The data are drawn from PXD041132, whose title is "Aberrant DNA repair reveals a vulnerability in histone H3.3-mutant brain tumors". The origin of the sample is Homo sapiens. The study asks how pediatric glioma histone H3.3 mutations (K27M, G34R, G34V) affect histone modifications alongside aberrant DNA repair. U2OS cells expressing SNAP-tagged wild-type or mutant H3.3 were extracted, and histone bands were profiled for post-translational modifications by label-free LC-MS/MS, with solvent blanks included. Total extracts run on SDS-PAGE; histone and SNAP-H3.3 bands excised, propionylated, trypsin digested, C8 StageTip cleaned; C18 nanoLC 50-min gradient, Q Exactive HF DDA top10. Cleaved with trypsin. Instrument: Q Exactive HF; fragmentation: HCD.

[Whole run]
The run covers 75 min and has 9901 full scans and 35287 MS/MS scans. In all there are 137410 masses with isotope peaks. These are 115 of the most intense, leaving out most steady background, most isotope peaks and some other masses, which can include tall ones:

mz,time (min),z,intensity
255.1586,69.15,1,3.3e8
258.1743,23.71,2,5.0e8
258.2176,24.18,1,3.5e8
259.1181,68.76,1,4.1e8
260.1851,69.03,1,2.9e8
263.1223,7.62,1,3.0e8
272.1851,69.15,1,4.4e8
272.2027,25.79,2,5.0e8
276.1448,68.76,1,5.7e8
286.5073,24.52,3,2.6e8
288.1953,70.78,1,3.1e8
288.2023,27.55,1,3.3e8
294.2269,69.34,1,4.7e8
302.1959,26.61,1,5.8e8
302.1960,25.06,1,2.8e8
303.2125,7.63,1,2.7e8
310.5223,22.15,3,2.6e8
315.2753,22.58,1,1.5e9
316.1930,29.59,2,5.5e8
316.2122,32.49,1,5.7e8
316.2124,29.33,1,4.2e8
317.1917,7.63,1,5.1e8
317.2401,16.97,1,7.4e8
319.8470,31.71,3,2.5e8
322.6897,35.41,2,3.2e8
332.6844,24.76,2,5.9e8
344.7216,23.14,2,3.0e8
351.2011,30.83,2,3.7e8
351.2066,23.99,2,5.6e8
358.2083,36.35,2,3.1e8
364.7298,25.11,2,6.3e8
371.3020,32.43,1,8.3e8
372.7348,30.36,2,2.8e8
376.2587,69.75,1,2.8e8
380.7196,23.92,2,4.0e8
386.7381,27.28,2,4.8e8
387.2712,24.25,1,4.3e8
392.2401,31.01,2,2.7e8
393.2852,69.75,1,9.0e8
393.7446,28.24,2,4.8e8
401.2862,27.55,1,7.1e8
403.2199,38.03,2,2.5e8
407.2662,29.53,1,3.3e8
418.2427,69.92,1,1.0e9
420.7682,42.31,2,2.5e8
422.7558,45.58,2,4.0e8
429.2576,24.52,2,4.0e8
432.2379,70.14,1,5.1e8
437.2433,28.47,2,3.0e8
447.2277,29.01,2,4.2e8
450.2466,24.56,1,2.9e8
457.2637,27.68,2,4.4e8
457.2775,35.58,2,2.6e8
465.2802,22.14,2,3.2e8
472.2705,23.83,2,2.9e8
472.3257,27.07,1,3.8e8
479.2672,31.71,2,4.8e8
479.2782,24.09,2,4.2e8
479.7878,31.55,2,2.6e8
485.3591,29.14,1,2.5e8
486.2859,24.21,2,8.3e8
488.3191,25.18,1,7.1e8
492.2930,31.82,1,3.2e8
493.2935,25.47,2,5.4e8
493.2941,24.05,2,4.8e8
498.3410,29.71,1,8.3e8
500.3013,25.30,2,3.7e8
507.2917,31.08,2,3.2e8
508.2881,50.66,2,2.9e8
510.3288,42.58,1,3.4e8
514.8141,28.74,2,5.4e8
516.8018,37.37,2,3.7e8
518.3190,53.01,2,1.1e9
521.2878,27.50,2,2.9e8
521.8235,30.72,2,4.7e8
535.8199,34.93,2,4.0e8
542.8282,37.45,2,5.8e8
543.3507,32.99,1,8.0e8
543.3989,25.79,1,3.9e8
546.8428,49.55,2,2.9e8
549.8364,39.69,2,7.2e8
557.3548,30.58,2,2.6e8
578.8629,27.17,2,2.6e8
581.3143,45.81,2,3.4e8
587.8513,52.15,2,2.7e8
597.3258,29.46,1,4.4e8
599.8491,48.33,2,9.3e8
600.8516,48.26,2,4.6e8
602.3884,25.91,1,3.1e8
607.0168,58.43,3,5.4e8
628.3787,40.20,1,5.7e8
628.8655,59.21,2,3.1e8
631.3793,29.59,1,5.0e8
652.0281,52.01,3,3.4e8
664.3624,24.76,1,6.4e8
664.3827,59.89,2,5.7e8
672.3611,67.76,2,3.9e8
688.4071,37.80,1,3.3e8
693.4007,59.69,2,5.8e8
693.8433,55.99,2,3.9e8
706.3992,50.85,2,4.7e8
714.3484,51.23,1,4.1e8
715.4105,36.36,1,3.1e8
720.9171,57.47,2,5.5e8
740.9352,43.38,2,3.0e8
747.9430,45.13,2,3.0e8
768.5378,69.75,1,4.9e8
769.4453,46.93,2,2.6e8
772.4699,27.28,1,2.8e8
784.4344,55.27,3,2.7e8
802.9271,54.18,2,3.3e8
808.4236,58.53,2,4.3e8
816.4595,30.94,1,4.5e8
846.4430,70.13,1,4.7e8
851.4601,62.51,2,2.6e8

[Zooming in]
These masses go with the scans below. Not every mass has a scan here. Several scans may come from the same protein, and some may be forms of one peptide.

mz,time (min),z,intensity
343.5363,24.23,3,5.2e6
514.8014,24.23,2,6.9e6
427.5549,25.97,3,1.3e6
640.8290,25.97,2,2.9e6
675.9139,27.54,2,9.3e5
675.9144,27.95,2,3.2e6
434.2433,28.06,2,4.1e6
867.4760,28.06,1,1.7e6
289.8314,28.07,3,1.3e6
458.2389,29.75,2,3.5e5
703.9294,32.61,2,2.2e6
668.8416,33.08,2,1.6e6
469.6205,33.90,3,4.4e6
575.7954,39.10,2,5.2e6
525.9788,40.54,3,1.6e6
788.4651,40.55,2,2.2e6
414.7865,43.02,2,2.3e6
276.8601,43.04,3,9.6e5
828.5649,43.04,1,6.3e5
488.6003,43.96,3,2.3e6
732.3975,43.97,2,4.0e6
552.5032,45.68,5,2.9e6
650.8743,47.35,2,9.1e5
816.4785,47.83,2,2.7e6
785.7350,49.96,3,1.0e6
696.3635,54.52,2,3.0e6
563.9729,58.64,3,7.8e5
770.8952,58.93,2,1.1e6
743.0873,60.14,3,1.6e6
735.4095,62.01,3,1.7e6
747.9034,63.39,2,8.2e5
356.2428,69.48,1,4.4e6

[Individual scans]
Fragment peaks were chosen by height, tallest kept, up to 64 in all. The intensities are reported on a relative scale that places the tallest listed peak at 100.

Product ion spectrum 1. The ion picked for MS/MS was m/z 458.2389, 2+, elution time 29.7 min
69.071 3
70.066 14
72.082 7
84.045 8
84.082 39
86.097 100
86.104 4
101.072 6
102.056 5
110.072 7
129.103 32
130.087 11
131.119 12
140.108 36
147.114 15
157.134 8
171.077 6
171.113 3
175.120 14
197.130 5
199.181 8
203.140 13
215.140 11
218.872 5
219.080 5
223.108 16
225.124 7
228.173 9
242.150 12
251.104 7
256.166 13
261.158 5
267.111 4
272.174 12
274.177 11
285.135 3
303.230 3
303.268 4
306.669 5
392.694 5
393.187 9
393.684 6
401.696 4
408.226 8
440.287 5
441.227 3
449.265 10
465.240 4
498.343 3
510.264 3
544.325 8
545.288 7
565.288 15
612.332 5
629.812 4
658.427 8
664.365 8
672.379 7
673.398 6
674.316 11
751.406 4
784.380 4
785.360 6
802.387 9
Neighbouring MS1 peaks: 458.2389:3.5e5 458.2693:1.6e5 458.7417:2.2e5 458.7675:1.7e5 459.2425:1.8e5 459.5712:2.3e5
Assignment: IQEHFNK
Est. probability: 0.99
Other candidates: none
From: ATP-dependent RNA helicase DDX19A (DDX19A, Q9NUU7) (or a close relative)
Fragment annotation: imm(E-H2O) = 84.05, imm(K-NH3) = 84.08, imm(L/I) = 86.10, imm(Q) = 101.07, imm(E) = 102.06, imm(H) = 110.07, y1-H2O = 129.10, y1-NH3 = 130.09, y1 = 147.11, b2-NH3 = 225.12, b2 = 242.15, y2 = 261.16, y6-H2O(2+) = 392.69, y6-NH3(2+) = 393.19, y6(2+) = 401.70, y3 = 408.23, y4 = 545.29, y5 = 674.32, y6-H2O = 784.38, y6-NH3 = 785.36, y6 = 802.39

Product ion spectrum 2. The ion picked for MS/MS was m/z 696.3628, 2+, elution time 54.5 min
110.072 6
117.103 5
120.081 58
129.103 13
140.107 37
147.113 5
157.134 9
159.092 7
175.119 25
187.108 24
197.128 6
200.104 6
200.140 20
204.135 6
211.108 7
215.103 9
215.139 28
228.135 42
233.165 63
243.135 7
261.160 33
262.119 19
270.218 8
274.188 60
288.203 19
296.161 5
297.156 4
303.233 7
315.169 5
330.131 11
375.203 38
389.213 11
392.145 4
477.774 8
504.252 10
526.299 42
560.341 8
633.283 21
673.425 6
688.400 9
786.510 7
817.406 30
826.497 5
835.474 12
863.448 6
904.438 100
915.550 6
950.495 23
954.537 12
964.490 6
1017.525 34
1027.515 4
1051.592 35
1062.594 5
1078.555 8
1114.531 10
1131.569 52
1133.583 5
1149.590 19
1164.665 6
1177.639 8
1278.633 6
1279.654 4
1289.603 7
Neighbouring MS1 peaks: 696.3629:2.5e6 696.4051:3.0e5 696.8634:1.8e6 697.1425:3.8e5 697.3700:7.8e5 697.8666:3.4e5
Assignment: LFNLSK(+56.03)EDDVR
Est. probability: 0.90
Other candidates: none
From: Small ribosomal subunit protein eS6 (RPS6, P62753)
Fragment annotation: imm(F) = 120.08, y1 = 175.12, internal DV-CO = 187.11, internal NL-CO = 200.14, internal DV = 215.10, internal NL = 228.14, a2 = 233.17, b2 = 261.16, internal FN = 262.12, y2 = 274.19, internal NLS-H2O = 297.16, internal NLS = 315.17, internal DDV = 330.13, b3 = 375.20, y3 = 389.21, y5 = 633.28, y6 = 817.41, y7 = 904.44, y8 = 1017.53, y9-NH3 = 1114.53, y9 = 1131.57, y10 = 1278.63

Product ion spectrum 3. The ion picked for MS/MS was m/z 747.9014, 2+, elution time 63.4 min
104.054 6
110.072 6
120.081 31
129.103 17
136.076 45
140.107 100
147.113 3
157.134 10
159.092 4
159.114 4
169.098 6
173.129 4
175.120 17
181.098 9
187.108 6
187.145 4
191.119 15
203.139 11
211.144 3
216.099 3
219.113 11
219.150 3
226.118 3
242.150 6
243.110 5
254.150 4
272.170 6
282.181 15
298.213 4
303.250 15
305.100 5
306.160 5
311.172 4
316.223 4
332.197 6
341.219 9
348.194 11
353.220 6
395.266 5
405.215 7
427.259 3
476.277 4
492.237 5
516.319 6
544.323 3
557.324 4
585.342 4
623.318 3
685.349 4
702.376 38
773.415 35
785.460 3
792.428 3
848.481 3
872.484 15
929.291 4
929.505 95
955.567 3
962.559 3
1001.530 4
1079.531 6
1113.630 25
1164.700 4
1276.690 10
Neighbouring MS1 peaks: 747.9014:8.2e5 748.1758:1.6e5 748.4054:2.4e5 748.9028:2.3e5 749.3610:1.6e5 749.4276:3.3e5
Assignment: AFYK(+56.03)GVAPLWMR
Est. probability: 0.90
Other candidates: none
From: Solute carrier family 25 member 3 (SLC25A3, Q00325)
Fragment annotation: imm(M) = 104.05, imm(F) = 120.08, imm(Y) = 136.08, imm(W) = 159.09, internal AP = 169.10, y1 = 175.12, a2 = 191.12, internal PL = 211.14, b2 = 219.11, internal K(+56.03)G = 242.15, internal APL = 282.18, y2 = 306.16, internal K(+56.03)GV = 341.22, internal YK(+56.03) = 348.19, internal YK(+56.03)G = 405.22, y3 = 492.24, y9(2+) = 557.32, b5 = 623.32, y5-NH3 = 685.35, y5 = 702.38, y6 = 773.42, y7 = 872.48, y8 = 929.51, y9 = 1113.63, y10 = 1276.69

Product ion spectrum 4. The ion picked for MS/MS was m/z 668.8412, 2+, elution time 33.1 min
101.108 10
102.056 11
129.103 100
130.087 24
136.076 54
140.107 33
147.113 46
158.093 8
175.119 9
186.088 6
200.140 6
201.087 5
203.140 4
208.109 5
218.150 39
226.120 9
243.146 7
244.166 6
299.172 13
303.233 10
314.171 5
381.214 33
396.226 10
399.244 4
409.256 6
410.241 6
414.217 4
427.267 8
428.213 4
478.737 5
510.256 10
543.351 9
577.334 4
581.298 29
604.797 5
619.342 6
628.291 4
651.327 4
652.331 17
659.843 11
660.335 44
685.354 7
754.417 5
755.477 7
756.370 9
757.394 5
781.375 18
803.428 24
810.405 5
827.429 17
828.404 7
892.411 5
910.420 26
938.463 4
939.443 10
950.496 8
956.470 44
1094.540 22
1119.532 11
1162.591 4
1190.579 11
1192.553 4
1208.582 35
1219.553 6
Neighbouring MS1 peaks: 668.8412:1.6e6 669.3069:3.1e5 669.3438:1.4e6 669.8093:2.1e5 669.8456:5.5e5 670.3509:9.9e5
Assignment: KNK(+56.03)EEAAEYAK
Est. probability: 0.90
Other candidates: none
From: Small ribosomal subunit protein eS6 (RPS6, P62753)
Fragment annotation: a1 = 101.11, imm(E) = 102.06, y1-H2O = 129.10, y1-NH3 = 130.09, imm(Y) = 136.08, y1 = 147.11, y2-H2O = 200.14, internal EA = 201.09, y2 = 218.15, b2-NH3 = 226.12, b2 = 243.15, internal NK(+56.03) = 299.17, internal K(+56.03)E = 314.17, y3 = 381.21, b3-H2O = 409.26, b3-NH3 = 410.24, b7(2+) = 414.22, b3 = 427.27, internal NK(+56.03)E = 428.21, b8(2+) = 478.74, y4 = 510.26, y5 = 581.30, y10(2+) = 604.80, y6 = 652.33, parent-H2O(2+) = 659.84, parent-NH3(2+) = 660.34, b5 = 685.35, y7 = 781.38, b7-NH3 = 810.41, b7 = 827.43, y8-H2O = 892.41, y8 = 910.42, b8-H2O = 938.46, b8-NH3 = 939.44, b8 = 956.47, y9 = 1094.54, b9 = 1119.53, b10 = 1190.58, y10 = 1208.58

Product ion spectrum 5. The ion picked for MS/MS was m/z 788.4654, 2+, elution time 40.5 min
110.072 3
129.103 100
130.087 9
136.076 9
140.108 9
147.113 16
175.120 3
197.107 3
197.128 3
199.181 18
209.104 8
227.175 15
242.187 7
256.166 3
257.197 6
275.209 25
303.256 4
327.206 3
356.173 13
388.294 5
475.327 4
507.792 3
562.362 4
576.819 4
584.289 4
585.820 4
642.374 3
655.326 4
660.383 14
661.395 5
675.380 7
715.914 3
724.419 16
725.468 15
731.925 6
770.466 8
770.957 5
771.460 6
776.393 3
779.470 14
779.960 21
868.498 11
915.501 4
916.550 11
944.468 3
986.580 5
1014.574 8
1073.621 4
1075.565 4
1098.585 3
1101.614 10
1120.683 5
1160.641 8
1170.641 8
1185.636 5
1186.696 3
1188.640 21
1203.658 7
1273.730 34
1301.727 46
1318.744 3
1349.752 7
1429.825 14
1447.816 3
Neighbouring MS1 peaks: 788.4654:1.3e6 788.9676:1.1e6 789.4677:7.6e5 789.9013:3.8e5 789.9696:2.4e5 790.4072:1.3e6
Assignment: LLYNRPGTVSSLKK
Est. probability: 0.99
Other candidates: none
From: Protein DEK (DEK, P35659)
Fragment annotation: y1-H2O = 129.10, y1-NH3 = 130.09, imm(Y) = 136.08, y1 = 147.11, a2 = 199.18, b2 = 227.18, internal LK = 242.19, y2-H2O = 257.20, y2 = 275.21, y3 = 388.29, y4 = 475.33, b9(2+) = 507.79, y5 = 562.36, b11-H2O(2+) = 585.82, b5-H2O = 642.37, b5 = 660.38, y12(2+) = 675.38, y13(2+) = 731.93, parent-H2O(2+) = 779.47, parent-NH3(2+) = 779.96, b8 = 915.50, y9 = 916.55, a9 = 986.58, b9 = 1014.57, a10 = 1073.62, b10 = 1101.61, a11 = 1160.64, b11-H2O = 1170.64, y11 = 1186.70, b11 = 1188.64, a12 = 1273.73, b12 = 1301.73, y12 = 1349.75, b13 = 1429.83

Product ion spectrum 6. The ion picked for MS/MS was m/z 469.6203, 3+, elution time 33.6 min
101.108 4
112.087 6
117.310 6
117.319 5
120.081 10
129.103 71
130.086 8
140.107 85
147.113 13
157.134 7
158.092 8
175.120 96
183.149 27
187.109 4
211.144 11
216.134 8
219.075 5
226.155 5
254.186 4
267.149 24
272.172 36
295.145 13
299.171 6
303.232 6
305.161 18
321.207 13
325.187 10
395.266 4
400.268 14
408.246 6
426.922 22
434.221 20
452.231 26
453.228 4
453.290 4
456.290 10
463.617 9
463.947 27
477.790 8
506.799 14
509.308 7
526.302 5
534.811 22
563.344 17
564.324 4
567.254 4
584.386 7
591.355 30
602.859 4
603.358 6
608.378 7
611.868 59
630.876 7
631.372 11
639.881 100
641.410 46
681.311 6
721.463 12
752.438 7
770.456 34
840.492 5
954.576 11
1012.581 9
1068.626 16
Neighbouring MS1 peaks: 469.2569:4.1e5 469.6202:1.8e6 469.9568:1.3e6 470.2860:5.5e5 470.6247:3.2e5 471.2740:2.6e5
Assignment: KPLNK(+56.03)EGK(+56.03)KPR
Est. probability: 0.80
Other candidates: KPLNK(+56.03)EGKK(+56.03)PR, probability 0.10
These differ only in where the modification sits.
From: Small ribosomal subunit protein eS6 (RPS6, P62753)
Fragment annotation (best match): a1 = 101.11, imm(R-NH3) = 112.09, y1-NH3 = 158.09, y1 = 175.12, internal PL-CO = 183.15, internal PL = 211.14, b2 = 226.16, y2 = 272.17, internal NK(+56.03) = 299.17, y5(2+) = 321.21, internal PLN = 325.19, y3 = 400.27, y10(3+) = 426.92, b4 = 453.29, parent-H2O(3+) = 463.62, parent-NH3(3+) = 463.95, y7(2+) = 477.79, internal PLNK(+56.03) = 509.31, y8-NH3(2+) = 526.30, y8(2+) = 534.81, y4 = 584.39, y9(2+) = 591.36, y10-H2O(2+) = 630.88, y10-NH3(2+) = 631.37, y10(2+) = 639.88, y5 = 641.41, y6-H2O = 752.44, y6 = 770.46, y7 = 954.58, y8 = 1068.63

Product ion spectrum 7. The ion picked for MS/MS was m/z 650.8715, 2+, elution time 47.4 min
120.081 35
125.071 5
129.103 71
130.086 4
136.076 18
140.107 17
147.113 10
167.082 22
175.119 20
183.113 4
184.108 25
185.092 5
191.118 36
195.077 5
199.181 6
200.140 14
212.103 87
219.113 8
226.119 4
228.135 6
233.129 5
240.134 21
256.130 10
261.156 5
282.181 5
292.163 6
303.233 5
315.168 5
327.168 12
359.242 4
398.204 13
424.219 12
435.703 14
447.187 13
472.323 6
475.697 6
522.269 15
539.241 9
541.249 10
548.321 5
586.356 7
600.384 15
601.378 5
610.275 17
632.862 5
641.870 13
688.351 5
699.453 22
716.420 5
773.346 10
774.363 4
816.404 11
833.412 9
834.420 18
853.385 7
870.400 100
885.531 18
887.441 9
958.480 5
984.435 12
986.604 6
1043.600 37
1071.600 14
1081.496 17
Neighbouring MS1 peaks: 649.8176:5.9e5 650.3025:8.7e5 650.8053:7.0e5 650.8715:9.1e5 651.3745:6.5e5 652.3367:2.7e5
Assignment: EKGTWVQLK(+56.03)R
Est. probability: 0.90
Other candidates: none
From: Large ribosomal subunit protein eL21 (RPL21, P46778)
Fragment annotation: y1 = 175.12, b2-H2O = 240.13, b3 = 315.17, y2 = 359.24, b4-H2O = 398.20, y3 = 472.32, y9(2+) = 586.36, y4 = 600.38, parent-H2O(2+) = 641.87, y5 = 699.45, y6 = 885.53, y8 = 1043.60

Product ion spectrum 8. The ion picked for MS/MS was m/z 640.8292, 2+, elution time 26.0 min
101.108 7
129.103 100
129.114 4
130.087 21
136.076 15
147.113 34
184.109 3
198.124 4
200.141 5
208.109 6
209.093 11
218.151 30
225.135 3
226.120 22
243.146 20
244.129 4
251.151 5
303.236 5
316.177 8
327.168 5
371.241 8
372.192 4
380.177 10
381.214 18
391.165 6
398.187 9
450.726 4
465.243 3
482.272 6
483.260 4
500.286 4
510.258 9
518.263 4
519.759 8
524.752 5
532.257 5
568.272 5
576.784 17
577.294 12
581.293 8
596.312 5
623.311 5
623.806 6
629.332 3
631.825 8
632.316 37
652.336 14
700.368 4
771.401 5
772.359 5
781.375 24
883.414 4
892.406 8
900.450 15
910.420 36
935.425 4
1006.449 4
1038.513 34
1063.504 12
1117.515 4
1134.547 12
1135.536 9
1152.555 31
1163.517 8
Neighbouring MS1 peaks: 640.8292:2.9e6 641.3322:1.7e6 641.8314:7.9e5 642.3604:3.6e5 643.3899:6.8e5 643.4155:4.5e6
Compared with scan 4, the neutral mass is about 56.02 Da lighter. The peaks in common include that scan's y1, y2, y3, y4, y5, y6, y7 and y8. Moved by the same mass, divided by the ion's charge: scan 4's b3 to 371.24, b5 to 629.33, b7 to 771.40, b8 to 900.45, b8(2+) to 450.73.
Assignment: KNKEEAAEYAK
Est. probability: 0.99
Other candidates: none
From: Small ribosomal subunit protein eS6 (RPS6, P62753)
Fragment annotation: a1 = 101.11, y1-H2O = 129.10, y1-NH3 = 130.09, imm(Y) = 136.08, y1 = 147.11, y2-H2O = 200.14, y2 = 218.15, b2-H2O = 225.14, b2-NH3 = 226.12, b2 = 243.15, b3 = 371.24, internal NKE = 372.19, y3 = 381.21, b8(2+) = 450.73, b4-H2O = 482.27, b4-NH3 = 483.26, b4 = 500.29, y4 = 510.26, y9(2+) = 519.76, b9(2+) = 532.26, y10-NH3(2+) = 568.27, y10(2+) = 576.78, y5 = 581.29, b5 = 629.33, parent-H2O(2+) = 631.83, parent-NH3(2+) = 632.32, y6 = 652.34, b6 = 700.37, b7 = 771.40, y7 = 781.38, b8-NH3 = 883.41, y8-H2O = 892.41, b8 = 900.45, y8 = 910.42, y9 = 1038.51, b9 = 1063.50, b10-NH3 = 1117.52, b10 = 1134.55, y10-NH3 = 1135.54, y10 = 1152.56

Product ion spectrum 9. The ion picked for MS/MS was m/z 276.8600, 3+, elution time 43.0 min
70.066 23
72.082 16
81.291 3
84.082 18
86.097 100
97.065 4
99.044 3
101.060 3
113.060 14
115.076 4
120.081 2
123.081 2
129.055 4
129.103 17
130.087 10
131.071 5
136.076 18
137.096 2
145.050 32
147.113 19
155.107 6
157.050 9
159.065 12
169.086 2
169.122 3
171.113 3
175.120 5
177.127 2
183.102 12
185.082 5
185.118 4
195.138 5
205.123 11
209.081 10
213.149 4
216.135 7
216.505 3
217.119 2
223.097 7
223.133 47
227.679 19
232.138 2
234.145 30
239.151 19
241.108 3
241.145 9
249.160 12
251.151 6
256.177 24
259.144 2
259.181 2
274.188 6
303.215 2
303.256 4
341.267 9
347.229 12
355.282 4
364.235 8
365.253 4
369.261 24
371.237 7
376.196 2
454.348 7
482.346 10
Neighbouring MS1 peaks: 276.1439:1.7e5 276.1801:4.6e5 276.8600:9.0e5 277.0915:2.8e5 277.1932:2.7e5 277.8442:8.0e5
Assignment: VRLLLSK
Est. probability: 0.99
Other candidates: none
From: Small ribosomal subunit protein eS6 (RPS6, P62753)
Fragment annotation: imm(V) = 72.08, imm(K-NH3) = 84.08, imm(L/I) = 86.10, b2-NH3(2+) = 120.08, y1-H2O = 129.10, y1-NH3 = 130.09, y1 = 147.11, y2-H2O = 216.14, y2-NH3 = 217.12, y2 = 234.15, b2-NH3 = 239.15, b2 = 256.18, a3 = 341.27, y3 = 347.23, y6(2+) = 365.25, b3 = 369.26, a4 = 454.35, b4 = 482.35

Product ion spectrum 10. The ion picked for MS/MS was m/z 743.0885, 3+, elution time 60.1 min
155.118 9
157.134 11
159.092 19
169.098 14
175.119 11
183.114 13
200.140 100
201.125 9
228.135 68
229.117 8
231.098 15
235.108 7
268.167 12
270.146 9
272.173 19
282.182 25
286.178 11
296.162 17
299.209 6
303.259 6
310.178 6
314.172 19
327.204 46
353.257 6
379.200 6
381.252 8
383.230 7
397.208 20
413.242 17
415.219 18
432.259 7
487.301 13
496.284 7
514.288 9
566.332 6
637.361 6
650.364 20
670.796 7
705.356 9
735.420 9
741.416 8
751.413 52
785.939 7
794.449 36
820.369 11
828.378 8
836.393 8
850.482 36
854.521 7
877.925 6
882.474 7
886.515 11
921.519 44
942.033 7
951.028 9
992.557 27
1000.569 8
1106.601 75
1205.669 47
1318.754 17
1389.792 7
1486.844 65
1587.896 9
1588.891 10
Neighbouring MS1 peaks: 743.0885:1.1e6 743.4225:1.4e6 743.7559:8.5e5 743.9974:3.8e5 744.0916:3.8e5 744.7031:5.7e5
Assignment: NLVEK(+56.03)TPALVNAAVTYSKPR
Est. probability: 0.90
Other candidates: none
From: ATP synthase F(0) complex subunit g, mitochondrial (ATP5MG, O75964)
Fragment annotation: internal PA = 169.10, y1 = 175.12, internal VT-H2O = 183.11, a2 = 200.14, internal VT = 201.13, b2 = 228.14, internal K(+56.03)T-H2O = 268.17, internal TPA = 270.15, y2 = 272.17, internal PAL = 282.18, internal K(+56.03)T = 286.18, internal EK(+56.03)-H2O = 296.16, a3 = 299.21, b3-NH3 = 310.18, internal EK(+56.03) = 314.17, b3 = 327.20, internal YSK = 379.20, internal PALV = 381.25, internal K(+56.03)TP = 383.23, internal EK(+56.03)T-H2O = 397.21, internal VEK(+56.03) = 413.24, internal EK(+56.03)T = 415.22, y4 = 487.30, internal VEK(+56.03)T = 514.29, internal PALVNA = 566.33, y5 = 650.36, b6 = 741.42, y6 = 751.41, y15-NH3(2+) = 785.94, y15(2+) = 794.45, y7 = 850.48, y16(2+) = 886.52, y8 = 921.52, y17-H2O(2+) = 942.03, y17(2+) = 951.03, y9 = 992.56, y18(2+) = 1000.57, y10 = 1106.60, y11 = 1205.67, y12 = 1318.75, y13 = 1389.79, y14 = 1486.84, y15 = 1587.90, y15 13C = 1588.89

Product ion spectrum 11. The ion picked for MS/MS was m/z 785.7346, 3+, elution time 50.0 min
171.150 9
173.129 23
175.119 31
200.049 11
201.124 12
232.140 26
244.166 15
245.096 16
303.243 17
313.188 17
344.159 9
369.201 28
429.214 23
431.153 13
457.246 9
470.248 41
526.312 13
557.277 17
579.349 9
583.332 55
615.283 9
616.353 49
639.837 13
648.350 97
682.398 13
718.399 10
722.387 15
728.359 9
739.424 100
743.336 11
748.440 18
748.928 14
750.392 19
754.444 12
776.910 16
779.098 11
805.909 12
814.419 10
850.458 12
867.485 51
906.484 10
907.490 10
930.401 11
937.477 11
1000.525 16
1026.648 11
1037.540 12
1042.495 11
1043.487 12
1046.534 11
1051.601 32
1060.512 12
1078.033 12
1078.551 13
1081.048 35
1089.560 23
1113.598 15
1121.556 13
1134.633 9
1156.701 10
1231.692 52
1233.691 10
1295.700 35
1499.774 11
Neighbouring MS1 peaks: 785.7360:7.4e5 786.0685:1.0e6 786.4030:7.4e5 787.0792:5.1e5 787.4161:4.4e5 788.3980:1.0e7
Assignment: ISGGNDK(+56.03)QGFPM(+15.99)K(+56.03)QGVLTHGR
Est. probability: 0.90
Other candidates: none
From: Small ribosomal subunit protein eS6 (RPS6, P62753)
Fragment annotation: a2 = 173.13, y1 = 175.12, b2 = 201.12, y2 = 232.14, internal PM(+15.99) = 245.10, internal K(+56.03)Q = 313.19, y3 = 369.20, b5 = 429.21, y4 = 470.25, y9(2+) = 526.31, internal PM(+15.99)K(+56.03)Q = 557.28, y5 = 583.33, y11-CH4SO(2+) = 616.35, y11-NH3(2+) = 639.84, y11(2+) = 648.35, y6 = 682.40, y13-CH4SO(2+) = 718.40, y7-NH3 = 722.39, b7 = 728.36, y7 = 739.42, y13(2+) = 750.39, y14-NH3(2+) = 805.91, y14(2+) = 814.42, y8-NH3 = 850.46, y8 = 867.49, y15(2+) = 906.48, b10-H2O = 1042.50, b10-NH3 = 1043.49, y9 = 1051.60, b10 = 1060.51, y19(2+) = 1078.03, y20-CH4SO(2+) = 1089.56, y20(2+) = 1121.56, y10-CH4SO = 1134.63, y11-CH4SO = 1231.69, y11 = 1295.70, y13 = 1499.77

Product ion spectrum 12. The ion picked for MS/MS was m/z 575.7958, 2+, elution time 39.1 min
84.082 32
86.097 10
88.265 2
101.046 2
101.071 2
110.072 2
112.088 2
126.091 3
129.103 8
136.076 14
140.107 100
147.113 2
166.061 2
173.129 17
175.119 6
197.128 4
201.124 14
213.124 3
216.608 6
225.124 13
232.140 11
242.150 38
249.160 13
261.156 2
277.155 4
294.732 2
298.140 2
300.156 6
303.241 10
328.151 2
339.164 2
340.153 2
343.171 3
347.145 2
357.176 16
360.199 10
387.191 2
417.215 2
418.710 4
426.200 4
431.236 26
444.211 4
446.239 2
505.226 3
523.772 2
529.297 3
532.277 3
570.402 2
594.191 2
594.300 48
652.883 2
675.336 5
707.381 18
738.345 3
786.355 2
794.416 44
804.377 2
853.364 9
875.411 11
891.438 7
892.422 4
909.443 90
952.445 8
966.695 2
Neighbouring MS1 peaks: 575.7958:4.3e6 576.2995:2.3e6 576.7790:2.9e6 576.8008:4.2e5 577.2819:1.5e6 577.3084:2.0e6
Assignment: GK(+56.03)DSLYAQGR
Est. probability: 0.90
Other candidates: none
From: Ribosomal protein eL42-like (RPL36AL, Q969Q0)
Fragment annotation: imm(L/I) = 86.10, imm(Q) = 101.07, imm(R-NH3) = 112.09, imm(Y) = 136.08, internal SL-CO = 173.13, y1 = 175.12, internal SL = 201.12, b2-NH3 = 225.12, y2 = 232.14, b2 = 242.15, internal LY-CO = 249.16, internal LY = 277.16, internal K(+56.03)D = 300.16, b3-H2O = 339.16, b3-NH3 = 340.15, y3-NH3 = 343.17, b3 = 357.18, y3 = 360.20, b7-H2O(2+) = 387.19, b4-H2O = 426.20, y4 = 431.24, b4 = 444.21, y5 = 594.30, y6 = 707.38, y7 = 794.42, y8-H2O = 891.44, y8-NH3 = 892.42, y8 = 909.44

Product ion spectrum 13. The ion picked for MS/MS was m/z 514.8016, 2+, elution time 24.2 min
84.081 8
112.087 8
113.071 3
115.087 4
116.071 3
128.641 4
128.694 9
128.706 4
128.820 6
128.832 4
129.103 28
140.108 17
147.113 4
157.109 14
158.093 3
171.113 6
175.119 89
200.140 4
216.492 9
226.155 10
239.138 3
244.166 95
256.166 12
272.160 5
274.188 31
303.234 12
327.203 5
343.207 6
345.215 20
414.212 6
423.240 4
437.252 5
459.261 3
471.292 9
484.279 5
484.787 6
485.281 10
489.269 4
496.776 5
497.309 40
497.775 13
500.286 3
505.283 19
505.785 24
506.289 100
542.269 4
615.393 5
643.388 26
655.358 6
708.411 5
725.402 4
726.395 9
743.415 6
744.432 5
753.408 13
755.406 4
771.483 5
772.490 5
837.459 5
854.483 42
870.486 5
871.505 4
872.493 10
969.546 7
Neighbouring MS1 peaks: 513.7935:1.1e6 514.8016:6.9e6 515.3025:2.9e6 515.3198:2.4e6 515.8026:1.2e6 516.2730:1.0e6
Assignment: RQEQIAKR
Est. probability: 0.99
Other candidates: none
From: Small ribosomal subunit protein eS6 (RPS6, P62753)
Fragment annotation: imm(K-NH3) = 84.08, imm(R-NH3) = 112.09, y1-H2O = 157.11, y1-NH3 = 158.09, y1 = 175.12, b3 = 414.21, parent-NH3(2+) = 506.29, b4 = 542.27, y5 = 615.39, b5 = 655.36, b6 = 726.40, y6 = 744.43, b7-NH3 = 837.46, b7 = 854.48, y7 = 872.49

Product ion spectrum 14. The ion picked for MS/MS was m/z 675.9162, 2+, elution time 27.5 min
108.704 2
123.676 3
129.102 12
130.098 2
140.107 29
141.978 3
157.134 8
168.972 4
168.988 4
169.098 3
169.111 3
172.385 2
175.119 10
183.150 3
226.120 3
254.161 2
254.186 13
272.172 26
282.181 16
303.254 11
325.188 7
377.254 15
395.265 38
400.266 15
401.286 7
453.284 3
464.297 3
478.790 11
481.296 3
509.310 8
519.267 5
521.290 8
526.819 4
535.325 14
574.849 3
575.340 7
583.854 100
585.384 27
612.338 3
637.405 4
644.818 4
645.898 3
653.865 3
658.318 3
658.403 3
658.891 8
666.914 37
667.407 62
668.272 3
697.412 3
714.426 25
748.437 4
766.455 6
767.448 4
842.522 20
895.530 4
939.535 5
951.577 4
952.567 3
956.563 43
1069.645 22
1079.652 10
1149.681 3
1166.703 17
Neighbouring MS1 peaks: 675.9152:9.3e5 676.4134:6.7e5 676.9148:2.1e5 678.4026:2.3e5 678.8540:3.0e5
Assignment: K(+56.03)PLNKEGKKPR
Est. probability: 0.80
Other candidates: (+56.03)-KPLNKEGKKPR, probability 0.10
These differ only in where the modification sits.
From: Small ribosomal subunit protein eS6 (RPS6, P62753)
Fragment annotation (best match): a1 = 157.13, y1 = 175.12, y2-H2O = 254.16, a2 = 254.19, y2 = 272.17, b2 = 282.18, internal PLN = 325.19, b3-H2O = 377.25, b3 = 395.27, y3 = 400.27, internal PLNK = 453.28, y8(2+) = 478.79, b4 = 509.31, y9-NH3(2+) = 526.82, y9(2+) = 535.33, y10-H2O(2+) = 574.85, y10-NH3(2+) = 575.34, y10(2+) = 583.85, y5 = 585.38, b5 = 637.41, parent-H2O(2+) = 666.91, parent-NH3(2+) = 667.41, y6 = 714.43, b6-H2O = 748.44, b6 = 766.46, y7 = 842.52, y8-NH3 = 939.54, y8 = 956.56, y9 = 1069.65, b9 = 1079.65, y10-NH3 = 1149.68, y10 = 1166.70

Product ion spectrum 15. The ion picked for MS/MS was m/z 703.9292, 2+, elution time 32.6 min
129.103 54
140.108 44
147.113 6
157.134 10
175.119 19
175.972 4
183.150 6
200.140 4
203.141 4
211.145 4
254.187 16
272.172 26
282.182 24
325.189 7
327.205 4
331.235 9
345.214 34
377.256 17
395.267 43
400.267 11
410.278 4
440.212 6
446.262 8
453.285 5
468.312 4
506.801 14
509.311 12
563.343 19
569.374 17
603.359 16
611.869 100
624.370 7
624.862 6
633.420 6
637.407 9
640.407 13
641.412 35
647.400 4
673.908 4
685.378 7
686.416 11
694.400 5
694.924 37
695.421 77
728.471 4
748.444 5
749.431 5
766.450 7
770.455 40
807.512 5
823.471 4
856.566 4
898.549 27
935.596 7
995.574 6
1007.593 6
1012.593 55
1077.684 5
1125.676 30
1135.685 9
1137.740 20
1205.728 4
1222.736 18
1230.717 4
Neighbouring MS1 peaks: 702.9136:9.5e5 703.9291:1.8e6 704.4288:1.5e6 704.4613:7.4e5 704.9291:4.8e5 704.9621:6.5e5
Assignment: K(+56.03)PLNKEGK(+56.03)KPR
Est. probability: 0.80
Other candidates: (+56.03)-KPLNKEGK(+56.03)KPR, probability 0.10
These differ only in where the modification sits.
From: Small ribosomal subunit protein eS6 (RPS6, P62753)
Fragment annotation (best match): a1 = 157.13, y1 = 175.12, internal PL-CO = 183.15, internal PL = 211.15, a2 = 254.19, y2 = 272.17, b2 = 282.18, internal PLN = 325.19, b3-H2O = 377.26, b3 = 395.27, y3 = 400.27, internal K(+56.03)KP = 410.28, internal PLNK = 453.29, y8(2+) = 506.80, b4 = 509.31, y9(2+) = 563.34, y10-NH3(2+) = 603.36, y10(2+) = 611.87, b5 = 637.41, y5 = 641.41, parent-H2O(2+) = 694.92, parent-NH3(2+) = 695.42, b6-H2O = 748.44, b6 = 766.45, y6 = 770.46, b7 = 823.47, y7 = 898.55, y8-NH3 = 995.57, b8 = 1007.59, y8 = 1012.59, y9 = 1125.68, b9 = 1135.69, y10 = 1222.74

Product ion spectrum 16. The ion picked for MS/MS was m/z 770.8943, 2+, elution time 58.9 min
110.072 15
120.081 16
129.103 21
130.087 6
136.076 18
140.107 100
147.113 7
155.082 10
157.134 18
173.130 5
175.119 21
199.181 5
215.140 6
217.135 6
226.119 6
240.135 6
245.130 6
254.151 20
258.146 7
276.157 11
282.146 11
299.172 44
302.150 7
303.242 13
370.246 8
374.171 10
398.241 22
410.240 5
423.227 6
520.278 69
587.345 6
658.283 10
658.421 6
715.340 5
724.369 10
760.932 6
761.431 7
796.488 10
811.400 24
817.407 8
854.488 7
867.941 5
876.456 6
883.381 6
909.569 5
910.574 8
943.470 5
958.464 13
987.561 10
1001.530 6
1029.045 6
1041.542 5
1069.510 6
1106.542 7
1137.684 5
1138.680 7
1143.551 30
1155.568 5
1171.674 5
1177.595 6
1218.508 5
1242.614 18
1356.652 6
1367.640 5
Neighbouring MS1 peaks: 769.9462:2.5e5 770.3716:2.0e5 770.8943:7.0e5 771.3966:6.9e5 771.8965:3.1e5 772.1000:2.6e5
Assignment: K(+56.03)NVGQFSGFPFEK
Est. probability: 0.90
Other candidates: none
From: Protein DEK (DEK, P35659)
Fragment annotation: imm(F) = 120.08, y1-H2O = 129.10, y1-NH3 = 130.09, y1 = 147.11, a1 = 157.13, internal FP-CO = 217.14, internal FP = 245.13, y2-H2O = 258.15, y2 = 276.16, b2-NH3 = 282.15, b2 = 299.17, internal GFP = 302.15, a3 = 370.25, internal PFE = 374.17, b3 = 398.24, y3 = 423.23, y4 = 520.28, y6 = 724.37, y7 = 811.40, y8 = 958.46, y9-NH3 = 1069.51, y10 = 1143.55, y11 = 1242.61, y12 = 1356.65

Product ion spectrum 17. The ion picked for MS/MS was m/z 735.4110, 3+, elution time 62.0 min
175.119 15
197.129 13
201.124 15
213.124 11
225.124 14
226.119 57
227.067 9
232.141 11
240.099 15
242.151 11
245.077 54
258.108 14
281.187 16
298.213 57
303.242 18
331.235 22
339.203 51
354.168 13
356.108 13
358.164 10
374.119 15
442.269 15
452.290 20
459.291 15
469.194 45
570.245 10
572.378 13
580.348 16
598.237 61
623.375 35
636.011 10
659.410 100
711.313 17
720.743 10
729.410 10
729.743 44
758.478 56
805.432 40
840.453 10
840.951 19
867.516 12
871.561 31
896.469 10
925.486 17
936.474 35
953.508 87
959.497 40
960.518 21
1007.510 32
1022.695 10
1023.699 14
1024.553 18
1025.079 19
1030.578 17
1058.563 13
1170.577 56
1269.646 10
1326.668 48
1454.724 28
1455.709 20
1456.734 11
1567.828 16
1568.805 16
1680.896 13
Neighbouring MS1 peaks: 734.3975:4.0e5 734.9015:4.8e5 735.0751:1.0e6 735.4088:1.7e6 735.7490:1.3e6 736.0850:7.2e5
Assignment: LK(+56.03)PQLLQGVYAMGFNRPSK selected as M+1
Est. probability: 0.90
Other candidates: none
From: ATP-dependent RNA helicase DDX19A (DDX19A, Q9NUU7) (or a close relative)
Fragment annotation: b2-NH3 = 281.19, b2 = 298.21, internal PQL = 339.20, internal PQLL = 452.29, internal PQLLQ = 580.35, y17(3+) = 636.01, y7 = 805.43, y15(2+) = 840.95, y16-NH3(2+) = 896.47, y8 = 936.47, y17(2+) = 953.51, y9 = 1007.51, y10 = 1170.58, y11 = 1269.65, y12 = 1326.67, y13 = 1454.72, y15 = 1680.90

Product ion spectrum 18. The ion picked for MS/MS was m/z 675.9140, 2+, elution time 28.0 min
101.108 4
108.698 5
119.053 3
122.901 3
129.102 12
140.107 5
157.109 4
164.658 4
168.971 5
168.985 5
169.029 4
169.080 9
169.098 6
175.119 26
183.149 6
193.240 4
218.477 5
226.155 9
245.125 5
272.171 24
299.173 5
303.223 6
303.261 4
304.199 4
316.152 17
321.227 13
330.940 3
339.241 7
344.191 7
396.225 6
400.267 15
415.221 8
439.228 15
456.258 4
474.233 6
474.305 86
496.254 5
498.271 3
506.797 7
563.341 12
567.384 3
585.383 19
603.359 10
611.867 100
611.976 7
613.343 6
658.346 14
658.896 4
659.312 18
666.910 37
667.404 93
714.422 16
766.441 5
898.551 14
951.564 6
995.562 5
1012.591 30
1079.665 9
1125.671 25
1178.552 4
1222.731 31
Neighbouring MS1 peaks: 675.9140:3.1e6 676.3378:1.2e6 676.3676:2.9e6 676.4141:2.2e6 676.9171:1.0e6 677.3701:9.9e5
Assignment: KPLNK(+56.03)EGKKPR
Est. probability: 0.90
Other candidates: none
From: Small ribosomal subunit protein eS6 (RPS6, P62753)
Fragment annotation: a1 = 101.11, y1-H2O = 157.11, y1 = 175.12, b2 = 226.16, y2 = 272.17, internal NK(+56.03) = 299.17, b3-H2O = 321.23, b3 = 339.24, y3 = 400.27, y8(2+) = 506.80, y9(2+) = 563.34, y5 = 585.38, y10-NH3(2+) = 603.36, y10(2+) = 611.87, parent-H2O(2+) = 666.91, parent-NH3(2+) = 667.40, y6 = 714.42, b6 = 766.44, y7 = 898.55, b8 = 951.56, y8-NH3 = 995.56, y8 = 1012.59, b9 = 1079.67, y9 = 1125.67, y10 = 1222.73

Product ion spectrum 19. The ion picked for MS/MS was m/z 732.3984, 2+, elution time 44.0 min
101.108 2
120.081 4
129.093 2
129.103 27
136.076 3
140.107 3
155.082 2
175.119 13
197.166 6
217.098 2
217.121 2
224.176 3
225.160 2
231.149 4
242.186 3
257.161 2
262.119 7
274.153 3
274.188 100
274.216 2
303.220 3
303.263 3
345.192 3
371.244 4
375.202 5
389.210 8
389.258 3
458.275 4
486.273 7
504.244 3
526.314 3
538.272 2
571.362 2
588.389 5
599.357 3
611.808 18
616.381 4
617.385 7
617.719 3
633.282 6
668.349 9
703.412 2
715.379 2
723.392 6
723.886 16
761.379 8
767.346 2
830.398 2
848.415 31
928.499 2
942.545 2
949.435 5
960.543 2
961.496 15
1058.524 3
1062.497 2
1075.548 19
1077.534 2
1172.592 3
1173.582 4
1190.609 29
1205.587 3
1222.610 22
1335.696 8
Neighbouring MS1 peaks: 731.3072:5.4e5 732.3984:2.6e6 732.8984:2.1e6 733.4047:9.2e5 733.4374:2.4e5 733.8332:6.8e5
Compared with scan 2, this peptide measures about 72.07 Da heavier. Recurring here: that scan's y1, y2, y3 and y5.
Assignment: KLFNLSKEDDVR
Est. probability: 0.99
Other candidates: none
From: Small ribosomal subunit protein eS6 (RPS6, P62753)
Fragment annotation: a1 = 101.11, imm(F) = 120.08, y1 = 175.12, b2-H2O = 224.18, b2-NH3 = 225.16, b2 = 242.19, y2-NH3 = 257.16, internal FN = 262.12, y2 = 274.19, b3-H2O = 371.24, internal LFN = 375.20, y3 = 389.21, b3 = 389.26, b4-NH3 = 486.27, y4 = 504.24, y9(2+) = 538.27, a5 = 588.39, b5-NH3 = 599.36, y10(2+) = 611.81, b5 = 616.38, y5 = 633.28, y11(2+) = 668.35, b6 = 703.41, parent-H2O(2+) = 723.39, parent-NH3(2+) = 723.89, y6 = 761.38, y7-H2O = 830.40, y7 = 848.42, b8-H2O = 942.55, b8 = 960.54, y8 = 961.50, y9-NH3 = 1058.52, y9 = 1075.55, b10-H2O = 1172.59, b10-NH3 = 1173.58, b10 = 1190.61, y10-NH3 = 1205.59, y10 = 1222.61, y11 = 1335.70

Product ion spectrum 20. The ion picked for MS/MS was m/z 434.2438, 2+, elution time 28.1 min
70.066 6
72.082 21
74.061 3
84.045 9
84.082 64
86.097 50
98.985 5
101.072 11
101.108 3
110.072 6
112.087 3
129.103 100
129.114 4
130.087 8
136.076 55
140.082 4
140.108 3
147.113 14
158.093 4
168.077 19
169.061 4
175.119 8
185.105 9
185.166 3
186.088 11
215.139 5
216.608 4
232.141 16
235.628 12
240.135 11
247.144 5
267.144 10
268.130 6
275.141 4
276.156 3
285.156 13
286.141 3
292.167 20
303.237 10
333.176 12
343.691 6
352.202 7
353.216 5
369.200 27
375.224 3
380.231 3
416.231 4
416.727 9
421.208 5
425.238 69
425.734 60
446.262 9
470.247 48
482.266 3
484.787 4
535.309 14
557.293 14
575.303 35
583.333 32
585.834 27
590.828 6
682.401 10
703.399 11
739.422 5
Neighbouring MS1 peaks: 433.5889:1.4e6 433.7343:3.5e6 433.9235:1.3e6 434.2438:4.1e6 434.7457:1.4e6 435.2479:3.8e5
Against scan 11, the neutral mass is about 1487.71 Da lighter. Shared peaks include that scan's y1, y2, y3, y4, y5, y6 and y7.
Assignment: QGVLTHGR
Est. probability: 0.99
Other candidates: none
From: Small ribosomal subunit protein eS6 (RPS6, P62753)
Fragment annotation: imm(V) = 72.08, imm(T) = 74.06, imm(Q-NH3) = 84.05, imm(L/I) = 86.10, a1 = 101.07, imm(H) = 110.07, imm(R-NH3) = 112.09, imm(R) = 129.11, a2 = 158.09, b2-H2O = 168.08, b2-NH3 = 169.06, y1 = 175.12, b2 = 186.09, internal LT = 215.14, y2 = 232.14, y4(2+) = 235.63, b3-H2O = 267.14, b3-NH3 = 268.13, b3 = 285.16, y5(2+) = 292.17, y3 = 369.20, b4-H2O = 380.23, parent-H2O(2+) = 425.24, parent-NH3(2+) = 425.73, y4 = 470.25, b5-NH3 = 482.27, y5 = 583.33, y6 = 682.40, y7 = 739.42

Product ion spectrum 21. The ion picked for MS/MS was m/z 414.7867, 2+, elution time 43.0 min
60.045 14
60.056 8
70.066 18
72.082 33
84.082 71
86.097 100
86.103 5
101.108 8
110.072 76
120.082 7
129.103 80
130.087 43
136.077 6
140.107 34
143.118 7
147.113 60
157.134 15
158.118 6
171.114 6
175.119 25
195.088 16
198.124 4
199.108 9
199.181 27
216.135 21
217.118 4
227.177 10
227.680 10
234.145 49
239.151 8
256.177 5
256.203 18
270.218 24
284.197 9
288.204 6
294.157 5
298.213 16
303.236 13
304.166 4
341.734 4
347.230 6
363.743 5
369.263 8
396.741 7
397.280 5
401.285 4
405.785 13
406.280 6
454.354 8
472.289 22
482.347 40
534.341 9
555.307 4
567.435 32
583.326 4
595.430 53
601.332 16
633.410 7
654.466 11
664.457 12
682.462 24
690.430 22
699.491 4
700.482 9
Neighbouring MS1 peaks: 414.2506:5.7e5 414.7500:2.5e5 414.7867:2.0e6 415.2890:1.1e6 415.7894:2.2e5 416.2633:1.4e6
Same neutral mass as scan 9, in a different charge state and at about the same time. Shared peaks include that scan's b2, b3, b4, y1, y2 and y3.
Assignment: VRLLLSK
Est. probability: 0.90
Other candidates: none
From: Small ribosomal subunit protein eS6 (RPS6, P62753)
Fragment annotation: imm(S) = 60.05, imm(V) = 72.08, imm(K-NH3) = 84.08, imm(L/I) = 86.10, imm(K) = 101.11, y1-H2O = 129.10, y1-NH3 = 130.09, y1 = 147.11, internal LL-CO = 199.18, y2-H2O = 216.14, y2-NH3 = 217.12, internal LL = 227.18, y2 = 234.15, b2-NH3 = 239.15, b2 = 256.18, b6(2+) = 341.73, y3 = 347.23, b3 = 369.26, parent-H2O(2+) = 405.79, a4 = 454.35, b4 = 482.35, a5 = 567.44, b5 = 595.43, a6 = 654.47, b6-H2O = 664.46, b6 = 682.46
Likely co-fragmented peptide: HGVFLVR [z=2] - y1 = 175.12, b2 = 195.09, b3 = 294.16, y4 = 534.34, y5 = 633.41, y6 = 690.43

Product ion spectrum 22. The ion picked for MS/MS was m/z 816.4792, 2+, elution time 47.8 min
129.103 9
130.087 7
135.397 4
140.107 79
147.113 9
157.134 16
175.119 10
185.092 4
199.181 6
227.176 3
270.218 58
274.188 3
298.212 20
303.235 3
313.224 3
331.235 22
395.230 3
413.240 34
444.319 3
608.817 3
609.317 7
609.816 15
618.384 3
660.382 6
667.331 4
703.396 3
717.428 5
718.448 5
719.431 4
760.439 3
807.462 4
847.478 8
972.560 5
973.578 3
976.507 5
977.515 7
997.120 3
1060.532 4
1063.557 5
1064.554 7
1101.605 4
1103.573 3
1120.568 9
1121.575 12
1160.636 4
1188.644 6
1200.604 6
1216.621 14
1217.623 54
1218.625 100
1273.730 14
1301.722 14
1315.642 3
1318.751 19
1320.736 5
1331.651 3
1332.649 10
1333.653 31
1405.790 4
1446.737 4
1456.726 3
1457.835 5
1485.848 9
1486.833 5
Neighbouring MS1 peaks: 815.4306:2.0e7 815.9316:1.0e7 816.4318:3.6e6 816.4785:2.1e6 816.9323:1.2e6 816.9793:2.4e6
Assignment: LLYNRPGTVSSLK(+56.03)K
Est. probability: 0.40
Other candidates: something else, probability 0.60
From: Protein DEK (DEK, P35659), if the peptide is right
Fragment annotation: y1-H2O = 129.10, y1-NH3 = 130.09, y1 = 147.11, a2 = 199.18, b2 = 227.18, y2-H2O = 313.22, y2 = 331.24, y3 = 444.32, y5 = 618.38, b5 = 660.38, y12(2+) = 703.40, b10 = 1101.61, b11 = 1188.64, a12 = 1273.73, b12 = 1301.72, y12 = 1405.79, b13 = 1485.85

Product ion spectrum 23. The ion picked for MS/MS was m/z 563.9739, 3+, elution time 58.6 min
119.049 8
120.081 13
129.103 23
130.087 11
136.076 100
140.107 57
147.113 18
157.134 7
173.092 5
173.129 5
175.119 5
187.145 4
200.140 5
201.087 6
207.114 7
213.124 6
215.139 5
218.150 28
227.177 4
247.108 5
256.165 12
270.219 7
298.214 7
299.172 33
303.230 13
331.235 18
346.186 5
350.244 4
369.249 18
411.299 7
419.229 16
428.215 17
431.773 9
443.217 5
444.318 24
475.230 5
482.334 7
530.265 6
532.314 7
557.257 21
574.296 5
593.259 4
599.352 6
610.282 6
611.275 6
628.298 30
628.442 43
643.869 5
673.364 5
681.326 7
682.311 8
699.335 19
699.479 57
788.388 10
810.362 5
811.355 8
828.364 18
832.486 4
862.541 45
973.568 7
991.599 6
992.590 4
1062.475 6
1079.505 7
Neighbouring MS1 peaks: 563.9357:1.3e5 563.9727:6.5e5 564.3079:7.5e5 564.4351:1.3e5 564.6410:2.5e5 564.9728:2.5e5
Assignment: NK(+56.03)EEAAEYAK(+56.03)LLAK
Est. probability: 0.65
Other candidates: something else, probability 0.35
From: Small ribosomal subunit protein eS6 (RPS6, P62753), if the peptide is right
Fragment annotation: y1-H2O = 129.10, y1-NH3 = 130.09, imm(Y) = 136.08, y1 = 147.11, internal EA-CO = 173.09, y2-H2O = 200.14, internal EA = 201.09, y2 = 218.15, internal LL = 227.18, internal AK(+56.03) = 256.17, internal K(+56.03)L-CO = 270.22, internal K(+56.03)L = 298.21, b2 = 299.17, y3 = 331.24, y6(2+) = 350.24, internal AK(+56.03)L = 369.25, internal K(+56.03)LL = 411.30, internal YAK(+56.03) = 419.23, b3 = 428.22, y7(2+) = 431.77, internal K(+56.03)EE = 443.22, y4 = 444.32, internal AK(+56.03)LL = 482.33, internal YAK(+56.03)L = 532.31, b4 = 557.26, b5-H2O = 610.28, b5-NH3 = 611.28, b5 = 628.30, y5 = 628.44, b6-H2O = 681.33, b6-NH3 = 682.31, b6 = 699.34, y6 = 699.48, b7-H2O = 810.36, b7-NH3 = 811.36, b7 = 828.36, y7 = 862.54, y8-H2O = 973.57, b9 = 1062.48

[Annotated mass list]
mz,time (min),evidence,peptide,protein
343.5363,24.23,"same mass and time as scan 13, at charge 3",RQEQIAKR,RPS6
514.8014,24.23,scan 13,RQEQIAKR,RPS6
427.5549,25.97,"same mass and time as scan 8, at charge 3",KNKEEAAEYAK,RPS6
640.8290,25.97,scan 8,KNKEEAAEYAK,RPS6
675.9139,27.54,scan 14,K(+56.03)PLNKEGKKPR (site uncertain),RPS6
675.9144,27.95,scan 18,KPLNK(+56.03)EGKKPR,RPS6
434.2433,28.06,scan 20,QGVLTHGR,RPS6
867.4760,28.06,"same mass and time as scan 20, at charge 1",QGVLTHGR,RPS6
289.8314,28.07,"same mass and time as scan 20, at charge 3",QGVLTHGR,RPS6
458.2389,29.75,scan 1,IQEHFNK,DDX19A (or a close relative)
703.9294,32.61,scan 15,K(+56.03)PLNKEGK(+56.03)KPR (site uncertain),RPS6
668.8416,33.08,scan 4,KNK(+56.03)EEAAEYAK,RPS6
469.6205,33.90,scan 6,KPLNK(+56.03)EGK(+56.03)KPR (site uncertain),RPS6
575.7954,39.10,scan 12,GK(+56.03)DSLYAQGR,RPL36AL
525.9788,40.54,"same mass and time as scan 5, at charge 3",LLYNRPGTVSSLKK,DEK
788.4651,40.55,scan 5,LLYNRPGTVSSLKK,DEK
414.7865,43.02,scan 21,VRLLLSK,RPS6
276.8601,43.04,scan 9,VRLLLSK,RPS6
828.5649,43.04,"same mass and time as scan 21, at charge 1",VRLLLSK,RPS6
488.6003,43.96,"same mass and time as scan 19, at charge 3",KLFNLSKEDDVR,RPS6
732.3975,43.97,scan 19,KLFNLSKEDDVR,RPS6
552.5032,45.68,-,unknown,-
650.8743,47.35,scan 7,EKGTWVQLK(+56.03)R,RPL21
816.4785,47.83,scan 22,LLYNRPGTVSSLK(+56.03)K (only a guess),"DEK, if the peptide is right"
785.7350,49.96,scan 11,ISGGNDK(+56.03)QGFPM(+15.99)K(+56.03)QGVLTHGR,RPS6
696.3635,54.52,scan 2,LFNLSK(+56.03)EDDVR,RPS6
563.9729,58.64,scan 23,NK(+56.03)EEAAEYAK(+56.03)LLAK (uncertain),"RPS6, if the peptide is right"
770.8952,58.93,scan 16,K(+56.03)NVGQFSGFPFEK,DEK
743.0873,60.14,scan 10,NLVEK(+56.03)TPALVNAAVTYSKPR,ATP5MG
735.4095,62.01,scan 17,LK(+56.03)PQLLQGVYAMGFNRPSK selected as M+1,DDX19A (or a close relative)
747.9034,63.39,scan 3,AFYK(+56.03)GVAPLWMR,SLC25A3
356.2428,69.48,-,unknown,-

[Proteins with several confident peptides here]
- Scans 1 and 17: 2 peptides of ATP-dependent RNA helicase DDX19A (DDX19A, Q9NUU7). These scans cover residues 98-116 and 454-460 of its 478 residues. Each could also come from a close relative.
- Scans 2, 4, 6, 8, 9, 11, 13, 14, 15, 18, 19, 20 and 21: 8 peptides of Small ribosomal subunit protein eS6 (RPS6, P62753). These scans cover residues 52-79, 143-154, 160-170, 201-211 and 224-231 of its 249 residues. Scan 23 may belong here too.
- Scans 5 and 16: 2 peptides of Protein DEK (DEK, P35659). These scans cover residues 112-137 of its 375 residues. Scan 22 may belong here too.